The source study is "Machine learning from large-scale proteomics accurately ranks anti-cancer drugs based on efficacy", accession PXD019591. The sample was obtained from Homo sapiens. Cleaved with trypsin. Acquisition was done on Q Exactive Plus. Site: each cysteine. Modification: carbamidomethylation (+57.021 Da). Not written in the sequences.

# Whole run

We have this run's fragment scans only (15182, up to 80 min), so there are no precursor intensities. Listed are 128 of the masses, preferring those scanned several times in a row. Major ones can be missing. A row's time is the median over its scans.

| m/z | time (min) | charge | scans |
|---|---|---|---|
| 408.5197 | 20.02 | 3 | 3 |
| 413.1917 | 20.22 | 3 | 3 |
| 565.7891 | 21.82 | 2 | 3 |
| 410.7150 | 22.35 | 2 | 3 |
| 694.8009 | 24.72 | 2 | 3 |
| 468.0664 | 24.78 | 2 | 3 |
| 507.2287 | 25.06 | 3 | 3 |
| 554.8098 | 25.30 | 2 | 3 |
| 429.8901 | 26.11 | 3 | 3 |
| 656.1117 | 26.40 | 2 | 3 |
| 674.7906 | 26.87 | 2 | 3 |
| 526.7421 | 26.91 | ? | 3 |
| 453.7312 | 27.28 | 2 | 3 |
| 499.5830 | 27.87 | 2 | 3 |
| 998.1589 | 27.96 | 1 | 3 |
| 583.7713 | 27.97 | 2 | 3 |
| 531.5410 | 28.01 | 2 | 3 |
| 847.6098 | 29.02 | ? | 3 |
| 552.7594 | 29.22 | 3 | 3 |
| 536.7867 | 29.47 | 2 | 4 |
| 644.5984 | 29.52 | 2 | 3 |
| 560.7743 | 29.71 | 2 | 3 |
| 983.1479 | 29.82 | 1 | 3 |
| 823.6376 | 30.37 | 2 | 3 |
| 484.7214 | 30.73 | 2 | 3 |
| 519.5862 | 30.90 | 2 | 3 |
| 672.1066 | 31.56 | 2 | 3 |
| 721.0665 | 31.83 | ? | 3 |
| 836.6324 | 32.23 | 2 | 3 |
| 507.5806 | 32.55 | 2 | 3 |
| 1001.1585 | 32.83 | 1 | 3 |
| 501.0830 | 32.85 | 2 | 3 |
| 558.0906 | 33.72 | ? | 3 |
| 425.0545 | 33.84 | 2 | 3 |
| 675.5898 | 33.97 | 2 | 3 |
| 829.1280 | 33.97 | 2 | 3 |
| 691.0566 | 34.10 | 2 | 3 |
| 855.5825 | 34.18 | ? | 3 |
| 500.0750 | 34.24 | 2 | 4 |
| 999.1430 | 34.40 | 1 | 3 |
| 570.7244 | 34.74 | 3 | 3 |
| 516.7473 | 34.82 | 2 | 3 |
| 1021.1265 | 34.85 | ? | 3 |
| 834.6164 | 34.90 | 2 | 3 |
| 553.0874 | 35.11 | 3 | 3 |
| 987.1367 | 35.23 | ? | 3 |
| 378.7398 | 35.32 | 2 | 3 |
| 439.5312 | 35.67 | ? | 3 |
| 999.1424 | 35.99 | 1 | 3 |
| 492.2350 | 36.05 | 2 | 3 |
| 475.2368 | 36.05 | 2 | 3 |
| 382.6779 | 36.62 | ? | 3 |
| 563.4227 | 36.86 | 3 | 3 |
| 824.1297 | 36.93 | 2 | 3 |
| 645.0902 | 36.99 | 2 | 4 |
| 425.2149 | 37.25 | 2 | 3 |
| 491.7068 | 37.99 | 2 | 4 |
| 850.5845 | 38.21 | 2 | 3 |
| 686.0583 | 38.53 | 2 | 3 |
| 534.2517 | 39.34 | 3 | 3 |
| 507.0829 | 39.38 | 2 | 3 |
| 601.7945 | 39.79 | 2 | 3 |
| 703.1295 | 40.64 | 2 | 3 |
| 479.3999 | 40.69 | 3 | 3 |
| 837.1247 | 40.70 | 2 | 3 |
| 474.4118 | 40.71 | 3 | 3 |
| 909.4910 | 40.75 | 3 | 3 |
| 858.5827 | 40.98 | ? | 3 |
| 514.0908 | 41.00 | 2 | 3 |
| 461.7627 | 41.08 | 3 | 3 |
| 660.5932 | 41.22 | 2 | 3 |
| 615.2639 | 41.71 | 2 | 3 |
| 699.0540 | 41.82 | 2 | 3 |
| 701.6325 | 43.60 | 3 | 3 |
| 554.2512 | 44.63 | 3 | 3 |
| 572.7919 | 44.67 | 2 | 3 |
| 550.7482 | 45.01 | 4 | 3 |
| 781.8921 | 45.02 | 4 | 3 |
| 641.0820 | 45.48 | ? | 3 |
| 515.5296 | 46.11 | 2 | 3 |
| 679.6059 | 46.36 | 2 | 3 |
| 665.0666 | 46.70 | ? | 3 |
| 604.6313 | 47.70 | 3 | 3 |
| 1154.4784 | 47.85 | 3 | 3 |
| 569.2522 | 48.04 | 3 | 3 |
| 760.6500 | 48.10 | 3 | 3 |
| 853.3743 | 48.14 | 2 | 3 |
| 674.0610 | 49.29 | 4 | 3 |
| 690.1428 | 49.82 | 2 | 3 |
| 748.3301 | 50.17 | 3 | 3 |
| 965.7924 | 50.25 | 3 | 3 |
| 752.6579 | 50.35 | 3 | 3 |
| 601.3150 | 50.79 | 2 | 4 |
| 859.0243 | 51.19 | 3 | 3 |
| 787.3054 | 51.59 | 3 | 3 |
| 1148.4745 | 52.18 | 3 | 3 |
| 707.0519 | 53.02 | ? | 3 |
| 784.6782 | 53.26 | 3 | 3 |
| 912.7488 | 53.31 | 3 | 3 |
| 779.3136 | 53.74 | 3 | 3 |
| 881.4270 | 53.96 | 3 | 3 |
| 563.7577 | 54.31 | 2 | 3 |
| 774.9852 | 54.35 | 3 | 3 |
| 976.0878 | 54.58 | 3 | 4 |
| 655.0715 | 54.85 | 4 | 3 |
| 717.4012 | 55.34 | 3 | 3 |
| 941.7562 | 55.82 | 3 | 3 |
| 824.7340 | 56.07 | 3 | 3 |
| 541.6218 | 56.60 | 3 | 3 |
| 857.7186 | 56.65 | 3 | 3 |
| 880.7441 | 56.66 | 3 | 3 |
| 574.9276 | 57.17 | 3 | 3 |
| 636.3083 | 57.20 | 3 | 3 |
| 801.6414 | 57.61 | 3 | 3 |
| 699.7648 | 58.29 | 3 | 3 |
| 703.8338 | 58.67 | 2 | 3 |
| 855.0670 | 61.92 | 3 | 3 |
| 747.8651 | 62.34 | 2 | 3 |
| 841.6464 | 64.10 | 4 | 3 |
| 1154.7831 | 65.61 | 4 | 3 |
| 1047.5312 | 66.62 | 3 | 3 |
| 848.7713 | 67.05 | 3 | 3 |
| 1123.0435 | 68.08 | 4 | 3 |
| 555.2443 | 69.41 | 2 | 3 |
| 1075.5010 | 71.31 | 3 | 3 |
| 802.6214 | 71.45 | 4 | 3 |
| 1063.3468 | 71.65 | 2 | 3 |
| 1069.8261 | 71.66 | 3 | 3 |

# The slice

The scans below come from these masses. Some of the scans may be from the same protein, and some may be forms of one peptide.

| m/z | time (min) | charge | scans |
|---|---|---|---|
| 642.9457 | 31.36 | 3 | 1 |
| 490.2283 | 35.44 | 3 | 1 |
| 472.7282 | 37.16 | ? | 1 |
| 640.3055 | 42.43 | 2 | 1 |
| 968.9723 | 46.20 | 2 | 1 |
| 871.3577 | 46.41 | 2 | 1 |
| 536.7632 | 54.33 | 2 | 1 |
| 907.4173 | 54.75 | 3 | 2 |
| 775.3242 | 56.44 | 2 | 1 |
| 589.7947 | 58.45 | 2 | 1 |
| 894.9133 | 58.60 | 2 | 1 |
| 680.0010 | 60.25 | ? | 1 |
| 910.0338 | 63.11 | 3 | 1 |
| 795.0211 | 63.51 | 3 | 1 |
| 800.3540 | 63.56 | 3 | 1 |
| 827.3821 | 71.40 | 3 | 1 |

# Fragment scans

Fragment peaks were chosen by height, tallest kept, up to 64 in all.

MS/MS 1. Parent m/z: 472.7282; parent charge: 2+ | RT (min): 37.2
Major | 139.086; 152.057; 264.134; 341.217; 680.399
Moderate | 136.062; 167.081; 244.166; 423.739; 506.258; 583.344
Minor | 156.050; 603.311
Match: S[+79.9663]PPLEPPK
Chance of being right: 99%
Other candidates: nothing close
Protein: Paraneoplastic antigen-like protein 5 (PNMA5, Q96PV4)
Annotation: 167.081: b(2)-H3PO4; 244.166: y(2); 264.134: b(3)-H3PO4; 341.217: y(3); 423.739: precursor-H3PO4^2+; 506.258: b(5)-H3PO4; 583.344: y(5); 603.311: b(6)-H3PO4; 680.399: y(6)

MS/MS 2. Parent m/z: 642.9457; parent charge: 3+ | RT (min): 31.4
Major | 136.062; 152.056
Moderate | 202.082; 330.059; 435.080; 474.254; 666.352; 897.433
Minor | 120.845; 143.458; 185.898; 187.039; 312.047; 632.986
Match: NSNFSVQHPSSTS[+79.9663]PTEK
Chance of being right: 30%
Other candidates: NSNFSVQHPS[+79.9663]STSPTEK (prob. 10%); NSNFSVQHPSS[+79.9663]TSPTEK (prob. 5%); NSNFS[+79.9663]VQHPSSTSPTEK (prob. 5%)
Localization is not certain.
Protein: DNA excision repair protein ERCC-6 (ERCC6, Q03468), if the peptide is right
Annotation, assuming the first: 202.082: b(2); 474.254: y(4)

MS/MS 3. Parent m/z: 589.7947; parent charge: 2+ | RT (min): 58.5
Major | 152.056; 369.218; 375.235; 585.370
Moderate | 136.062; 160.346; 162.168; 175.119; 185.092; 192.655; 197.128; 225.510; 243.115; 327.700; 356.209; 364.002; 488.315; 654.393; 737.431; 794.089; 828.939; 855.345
Match: [-17.0265]-QITTS[+79.9663]PITVR
Chance of being right: 98%
Other candidates: nothing close
Protein: Serine/threonine-protein kinase LATS1 (LATS1, O95835)
Annotation: 175.119: y(1); 197.128: a(2); 327.700: y(6)-H3PO4^2+; 375.235: y(3); 488.315: y(4); 585.370: y(5); 654.393: y(6)-H3PO4

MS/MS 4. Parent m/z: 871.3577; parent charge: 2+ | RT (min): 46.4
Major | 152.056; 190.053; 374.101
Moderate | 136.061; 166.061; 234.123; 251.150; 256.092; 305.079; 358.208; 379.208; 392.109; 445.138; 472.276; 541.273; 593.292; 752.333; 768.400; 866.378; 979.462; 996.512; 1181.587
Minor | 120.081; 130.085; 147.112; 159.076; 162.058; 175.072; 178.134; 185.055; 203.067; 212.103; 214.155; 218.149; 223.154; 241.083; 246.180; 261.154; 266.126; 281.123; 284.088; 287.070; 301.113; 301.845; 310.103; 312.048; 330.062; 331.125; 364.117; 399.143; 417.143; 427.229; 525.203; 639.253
Match: [+42.0106]-M[+15.9949]DSAGQDINLNS[+79.9663]PNK
Chance of being right: 99%
Other candidates: nothing close
Protein: Tumor protein D54 (TPD52L2, O43399)
Annotation: 130.085: y(1)-NH3; 147.112: y(1); 159.076: internal SA; 162.058: a(1); 175.072: internal DS-CO; 185.055: internal DS-H2O; 190.053: b(1); 203.067: internal DS; 212.103: internal PN; 241.083: b(2)-CH4SO; 261.154: y(2); 287.070: b(2)-H2O; 301.113: internal GQD; 305.079: b(2); 331.125: internal DSAG; 358.208: y(3); 364.117: a(3); 374.101: b(3)-H2O; 392.109: b(3); 427.229: y(4)-H3PO4; 445.138: b(4)-H2O; 525.203: y(4); 541.273: y(5)-H3PO4; 639.253: y(5); 752.333: y(6); 768.400: y(7)-H3PO4; 866.378: y(7); 979.462: y(8); 996.512: y(9)-H3PO4; 1181.587: y(11)-H3PO4

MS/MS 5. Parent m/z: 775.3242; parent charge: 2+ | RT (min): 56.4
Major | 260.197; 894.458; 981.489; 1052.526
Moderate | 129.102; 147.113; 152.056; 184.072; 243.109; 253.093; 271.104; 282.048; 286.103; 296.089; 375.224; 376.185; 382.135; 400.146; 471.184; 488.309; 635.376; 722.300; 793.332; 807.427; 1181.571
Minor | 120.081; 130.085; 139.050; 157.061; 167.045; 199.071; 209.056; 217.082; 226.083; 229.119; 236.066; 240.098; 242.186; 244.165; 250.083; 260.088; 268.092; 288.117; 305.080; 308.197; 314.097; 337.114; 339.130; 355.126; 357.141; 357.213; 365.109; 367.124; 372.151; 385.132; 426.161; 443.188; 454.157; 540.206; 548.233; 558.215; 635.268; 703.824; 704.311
Match: NS[+79.9663]SEASSGDFLDLK
Chance of being right: 98%
Other candidates: nothing close
Protein: Jupiter microtubule associated homolog 1 (JPT1, Q9UK76)
Annotation: 120.081: F immonium; 129.102: y(1)-H2O; 130.085: y(1)-NH3; 147.113: y(1); 184.072: b(2)-H3PO4; 199.071: internal SE-H2O; 217.082: internal SE; 229.119: internal LD; 242.186: y(2)-H2O; 260.088: internal SGD; 260.197: y(2); 271.104: b(3)-H3PO4; 282.048: b(2); 288.117: internal SEA; 357.213: y(3)-H2O; 375.224: y(3); 376.185: internal DFL; 400.146: b(4)-H3PO4; 471.184: b(5)-H3PO4; 488.309: y(4); 558.215: b(6)-H3PO4; 635.376: y(5); 807.427: y(7); 894.458: y(8); 981.489: y(9); 1052.526: y(10); 1181.571: y(11)

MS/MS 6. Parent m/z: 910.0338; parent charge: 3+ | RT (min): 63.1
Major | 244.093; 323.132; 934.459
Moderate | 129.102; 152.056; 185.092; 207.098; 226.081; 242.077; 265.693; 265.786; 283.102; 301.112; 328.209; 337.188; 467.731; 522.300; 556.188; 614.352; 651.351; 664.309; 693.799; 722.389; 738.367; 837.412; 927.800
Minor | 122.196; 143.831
Match: [-17.0265]-QPNEGSSSQEEEGPSTS[+79.9663]PDAESLFR
Chance of being right: 65%
Other candidates: [-17.0265]-QPNEGSSSQEEEGPS[+79.9663]TSPDAESLFR (prob. 15%); [-17.0265]-QPNEGSSSQEEEGPST[+79.9663]SPDAESLFR (prob. 5%)
Localization is not certain.
Protein: Melanoma-associated antigen 4 (MAGEA4, P43358)
Annotation, assuming the first: 185.092: internal PS; 226.081: internal NE-H2O; 244.093: internal NE; 283.102: internal NEG-H2O; 301.112: internal NEG; 323.132: b(3); 467.731: y(8)^2+; 522.300: y(4); 651.351: y(5); 693.799: y(12)^2+; 722.389: y(6); 837.412: y(7); 934.459: y(8)

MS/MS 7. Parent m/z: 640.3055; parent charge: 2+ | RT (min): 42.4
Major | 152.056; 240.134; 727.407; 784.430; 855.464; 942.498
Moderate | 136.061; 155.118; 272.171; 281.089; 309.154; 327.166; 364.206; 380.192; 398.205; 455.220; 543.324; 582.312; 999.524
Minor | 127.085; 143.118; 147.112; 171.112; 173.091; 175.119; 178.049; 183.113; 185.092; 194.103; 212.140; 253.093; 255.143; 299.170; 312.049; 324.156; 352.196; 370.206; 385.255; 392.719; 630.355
Match: S[+79.9663]LGSAGPSGTLPR
Chance of being right: 99%
Other candidates: nothing close
Protein: RelA-associated inhibitor (PPP1R13L, Q8WUF5)
Annotation: 143.118: internal LG-CO; 171.112: internal LG; 175.119: y(1); 183.113: b(2)-H3PO4; 185.092: internal PS; 240.134: b(3)-H3PO4; 253.093: a(2); 255.143: y(2)-NH3; 272.171: y(2); 281.089: b(2); 327.166: b(4)-H3PO4; 364.206: y(7)^2+; 385.255: y(3); 392.719: y(8)^2+; 398.205: b(5)-H3PO4; 455.220: b(6)-H3PO4; 543.324: y(5); 630.355: y(6); 727.407: y(7); 784.430: y(8); 855.464: y(9); 942.498: y(10); 999.524: y(11)

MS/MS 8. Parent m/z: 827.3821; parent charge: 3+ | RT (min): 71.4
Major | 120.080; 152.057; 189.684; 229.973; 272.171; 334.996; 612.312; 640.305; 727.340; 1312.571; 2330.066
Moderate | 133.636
Match: EGPLGWSSDGSLGSVLLDS[+79.9663]PSSPR
Chance of being right: 30%
Other candidates: EGPLGWSSDGSLGSVLLDSPSS[+79.9663]PR (prob. 20%)
Localization is not certain.
Protein: LIM domain-containing protein 1 (LIMD1, Q9UGP4), if the peptide is right
Annotation, assuming the first: 272.171: y(2); 612.312: y(6)-H3PO4; 640.305: b(6); 727.340: b(7); 1312.571: b(14)-H2O

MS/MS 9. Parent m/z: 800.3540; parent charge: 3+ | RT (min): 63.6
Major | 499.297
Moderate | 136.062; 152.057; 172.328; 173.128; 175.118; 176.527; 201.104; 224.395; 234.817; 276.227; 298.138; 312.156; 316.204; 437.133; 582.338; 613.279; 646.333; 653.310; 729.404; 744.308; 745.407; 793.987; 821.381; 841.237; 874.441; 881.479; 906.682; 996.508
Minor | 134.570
Match: ALGCCS[+79.9663]LPAESLDAEVM[+15.9949]PQVR
Chance of being right: 45%
Other candidates: ALGCCSLPAES[+79.9663]LDAEVM[+15.9949]PQVR (prob. 40%)
Localization is not certain.
Protein: Paraneoplastic antigen-like protein 5 (PNMA5, Q96PV4)
Annotation, assuming the first: 175.118: y(1); 298.138: internal PAE; 499.297: y(4); 582.338: y(5)-CH4SO; 613.279: internal PAESLD; 646.333: y(5); 744.308: b(7)-H3PO4; 745.407: y(6); 874.441: y(7); 881.479: y(8)-CH4SO; 996.508: y(9)-CH4SO

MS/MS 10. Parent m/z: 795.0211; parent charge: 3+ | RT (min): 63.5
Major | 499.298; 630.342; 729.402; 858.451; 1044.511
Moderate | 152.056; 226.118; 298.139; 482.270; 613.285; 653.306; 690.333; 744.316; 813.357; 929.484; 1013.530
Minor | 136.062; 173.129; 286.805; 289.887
Match: ALGCCS[+79.9663]LPAESLDAEVMPQVR
Chance of being right: 70%
Other candidates: ALGCCSLPAES[+79.9663]LDAEVMPQVR (prob. 20%)
Localization is not certain.
Protein: Paraneoplastic antigen-like protein 5 (PNMA5, Q96PV4)
Annotation, assuming the first: 226.118: internal PQ; 298.139: internal PAE; 482.270: y(4)-NH3; 499.298: y(4); 613.285: internal PAESLD; 630.342: y(5); 729.402: y(6); 744.316: b(7)-H3PO4; 858.451: y(7); 929.484: y(8); 1044.511: y(9)

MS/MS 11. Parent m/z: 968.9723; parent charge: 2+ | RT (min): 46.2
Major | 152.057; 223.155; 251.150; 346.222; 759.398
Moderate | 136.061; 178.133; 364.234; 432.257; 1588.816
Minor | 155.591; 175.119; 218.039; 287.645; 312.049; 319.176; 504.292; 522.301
Match: HIISATSLSTS[+79.9663]PTELGSR
Chance of being right: 50%
Other candidates: HIISATS[+79.9663]LSTSPTELGSR (prob. 15%); HIISATSLS[+79.9663]TSPTELGSR (prob. 15%); HIISAT[+79.9663]SLSTSPTELGSR (prob. 5%)
Localization is not certain.
Protein: Protein PRRC2B (PRRC2B, Q5JSZ5)
Annotation, assuming the first: 175.119: y(1); 223.155: a(2); 251.150: b(2); 319.176: y(3); 346.222: b(3)-H2O; 364.234: b(3); 432.257: y(4); 504.292: b(5)-H2O; 522.301: b(5); 759.398: y(7); 1588.816: y(16)-H3PO4

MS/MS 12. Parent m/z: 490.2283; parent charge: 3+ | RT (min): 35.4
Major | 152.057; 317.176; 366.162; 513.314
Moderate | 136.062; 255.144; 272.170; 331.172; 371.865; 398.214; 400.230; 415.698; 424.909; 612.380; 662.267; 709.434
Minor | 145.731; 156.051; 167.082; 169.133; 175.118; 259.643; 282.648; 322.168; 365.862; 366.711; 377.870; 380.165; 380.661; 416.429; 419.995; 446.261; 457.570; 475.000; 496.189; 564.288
Match: ARST[+79.9663]PS[+79.9663]PVLQPR
Chance of being right: 65%
Other candidates: ARS[+79.9663]TPS[+79.9663]PVLQPR (prob. 35%)
Localization is not certain.
Protein: Histone-lysine N-methyltransferase, H3 lysine-79 specific (DOT1L, Q8TEK3)
Annotation, assuming the first: 175.118: y(1); 255.144: y(2)-NH3; 272.170: y(2); 380.165: b(7)-H3PO4^2+; 398.214: b(4)-H3PO4; 400.230: y(3); 457.570: precursor-H3PO4^3+; 496.189: b(4); 513.314: y(4); 612.380: y(5); 662.267: b(6)-H3PO4; 709.434: y(6)

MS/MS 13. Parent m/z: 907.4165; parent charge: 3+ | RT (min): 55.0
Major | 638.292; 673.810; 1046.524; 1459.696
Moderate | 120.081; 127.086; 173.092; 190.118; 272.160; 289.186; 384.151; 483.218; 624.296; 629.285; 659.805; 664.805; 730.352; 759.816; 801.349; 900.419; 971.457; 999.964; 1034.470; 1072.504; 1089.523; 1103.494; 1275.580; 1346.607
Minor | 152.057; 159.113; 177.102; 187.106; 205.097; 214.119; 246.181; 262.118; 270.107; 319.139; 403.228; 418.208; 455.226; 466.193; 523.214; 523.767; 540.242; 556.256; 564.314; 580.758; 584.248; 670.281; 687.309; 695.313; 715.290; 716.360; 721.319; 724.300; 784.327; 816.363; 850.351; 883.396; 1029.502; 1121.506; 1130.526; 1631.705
Match: RLMNRDENGGGAGGSGSHGTLGLPS[+79.9663]GGK picked at isotope +1
Chance of being right: 60%
Other candidates: nothing close
Protein: Dual specificity protein phosphatase 4 (DUSP4, Q13115), if the peptide is right
Annotation: 127.086: b(2)-NH3^2+; 187.106: y(2)-NH3; 214.119: y(5)-H3PO4^2+; 455.226: y(9)^2+; 624.296: y(13)^2+; 638.292: y(6); 664.805: b(13)^2+; 687.309: y(15)-H2O^2+; 695.313: y(7); 1029.502: b(8); 1089.523: b(23)-NH3^2+

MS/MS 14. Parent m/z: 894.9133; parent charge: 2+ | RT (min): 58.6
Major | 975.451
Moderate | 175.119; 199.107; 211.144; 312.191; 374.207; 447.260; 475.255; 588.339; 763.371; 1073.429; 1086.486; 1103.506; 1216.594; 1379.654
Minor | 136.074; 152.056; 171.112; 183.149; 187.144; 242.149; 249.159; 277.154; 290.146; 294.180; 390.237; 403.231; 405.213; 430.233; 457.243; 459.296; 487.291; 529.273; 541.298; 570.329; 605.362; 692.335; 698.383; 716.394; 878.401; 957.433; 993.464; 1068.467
Match: TPLYLQPDAYGS[+79.9663]LDR
Chance of being right: 99%
Other candidates: nothing close
Protein: RelA-associated inhibitor (PPP1R13L, Q8WUF5)
Annotation: 136.074: Y immonium; 171.112: a(2); 175.119: y(1); 183.149: internal PL-CO; 199.107: b(2); 211.144: internal PL; 242.149: internal LQ; 249.159: internal LY-CO; 277.154: internal LY; 290.146: y(2); 294.180: b(3)-H2O; 312.191: b(3); 374.207: internal PLY; 390.237: internal LYL; 403.231: y(3); 405.213: internal YLQ; 447.260: a(4); 457.243: b(4)-H2O; 475.255: b(4); 487.291: internal PLYL; 529.273: y(5)-H3PO4; 570.329: b(5)-H2O; 588.339: b(5); 692.335: y(6)-H3PO4; 698.383: b(6)-H2O; 716.394: b(6); 763.371: y(7)-H3PO4; 878.401: y(8)-H3PO4; 975.451: y(9)-H3PO4; 1073.429: y(9); 1103.506: y(10)-H3PO4; 1216.594: y(11)-H3PO4; 1379.654: y(12)-H3PO4

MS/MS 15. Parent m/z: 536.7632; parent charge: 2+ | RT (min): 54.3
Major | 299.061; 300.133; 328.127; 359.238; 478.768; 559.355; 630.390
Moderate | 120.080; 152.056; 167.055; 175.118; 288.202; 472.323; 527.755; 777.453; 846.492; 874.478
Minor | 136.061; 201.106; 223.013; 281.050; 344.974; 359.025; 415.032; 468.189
Match: QS[+79.9663]FASLALR
Chance of being right: 99%
Other candidates: nothing close
Protein: Ankyrin-3 (ANK3, Q12955)
Annotation: 120.080: F immonium; 175.118: y(1); 288.202: y(2); 359.238: y(3); 472.323: y(4); 527.755: precursor-H2O^2+; 559.355: y(5); 630.390: y(6); 777.453: y(7)

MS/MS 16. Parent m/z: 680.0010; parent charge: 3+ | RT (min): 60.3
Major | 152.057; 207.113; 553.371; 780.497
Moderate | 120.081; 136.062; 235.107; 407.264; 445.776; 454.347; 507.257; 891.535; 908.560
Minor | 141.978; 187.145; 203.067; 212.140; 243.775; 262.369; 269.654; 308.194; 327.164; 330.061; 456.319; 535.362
Match: SFSDSS[+79.9663]PQTIQGGLPPLVK
Chance of being right: 60%
Other candidates: SFSDS[+79.9663]SPQTIQGGLPPLVK (prob. 15%); SFS[+79.9663]DSSPQTIQGGLPPLVK (prob. 10%)
Localization is not certain.
Protein: Paraneoplastic antigen-like protein 5 (PNMA5, Q96PV4)
Annotation, assuming the first: 120.081: F immonium; 203.067: internal SD; 207.113: a(2); 235.107: b(2); 327.164: internal PQT; 407.264: internal PPLV; 456.319: y(4); 553.371: y(5); 780.497: y(8); 891.535: y(9)-NH3; 908.560: y(9)

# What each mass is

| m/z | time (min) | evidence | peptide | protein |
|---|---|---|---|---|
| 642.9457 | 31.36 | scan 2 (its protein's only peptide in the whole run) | NSNFSVQHPSSTS[+79.9663]PTEK (only a guess) | ERCC6, if the peptide is right (rests on one peptide) |
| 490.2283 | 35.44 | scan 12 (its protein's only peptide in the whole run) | ARST[+79.9663]PS[+79.9663]PVLQPR (site uncertain) | DOT1L (rests on one peptide) |
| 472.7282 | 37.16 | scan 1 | S[+79.9663]PPLEPPK | PNMA5 |
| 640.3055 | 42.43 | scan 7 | S[+79.9663]LGSAGPSGTLPR | PPP1R13L |
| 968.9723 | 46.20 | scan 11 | HIISATSLSTS[+79.9663]PTELGSR (site uncertain) | PRRC2B |
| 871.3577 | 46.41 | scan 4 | [+42.0106]-M[+15.9949]DSAGQDINLNS[+79.9663]PNK | TPD52L2 |
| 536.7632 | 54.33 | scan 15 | QS[+79.9663]FASLALR | ANK3 |
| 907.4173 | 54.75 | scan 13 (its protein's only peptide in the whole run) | RLMNRDENGGGAGGSGSHGTLGLPS[+79.9663]GGK picked at isotope +1 (uncertain) | DUSP4, if the peptide is right (rests on one peptide) |
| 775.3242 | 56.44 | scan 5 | NS[+79.9663]SEASSGDFLDLK | JPT1 |
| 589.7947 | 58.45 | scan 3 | [-17.0265]-QITTS[+79.9663]PITVR | LATS1 |
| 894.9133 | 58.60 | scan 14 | TPLYLQPDAYGS[+79.9663]LDR | PPP1R13L |
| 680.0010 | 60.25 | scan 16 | SFSDSS[+79.9663]PQTIQGGLPPLVK (site uncertain) | PNMA5 |
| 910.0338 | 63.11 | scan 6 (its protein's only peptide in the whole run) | [-17.0265]-QPNEGSSSQEEEGPSTS[+79.9663]PDAESLFR (site uncertain) | MAGEA4 (rests on one peptide) |
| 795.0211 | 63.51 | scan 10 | ALGCCS[+79.9663]LPAESLDAEVMPQVR (site uncertain) | PNMA5 |
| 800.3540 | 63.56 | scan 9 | ALGCCS[+79.9663]LPAESLDAEVM[+15.9949]PQVR (site uncertain) | PNMA5 |
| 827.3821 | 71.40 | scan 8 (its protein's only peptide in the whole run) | EGPLGWSSDGSLGSVLLDS[+79.9663]PSSPR (only a guess) | LIMD1, if the peptide is right (rests on one peptide) |

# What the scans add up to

- Scans 1, 9, 10 and 16: 3 peptides of Paraneoplastic antigen-like protein 5 (PNMA5, Q96PV4). These scans cover residues 123-151 and 373-391 of its 448 residues.
- Scans 7 and 14: 2 peptides of RelA-associated inhibitor (PPP1R13L, Q8WUF5). These scans cover residues 123-137 and 332-344 of its 828 residues.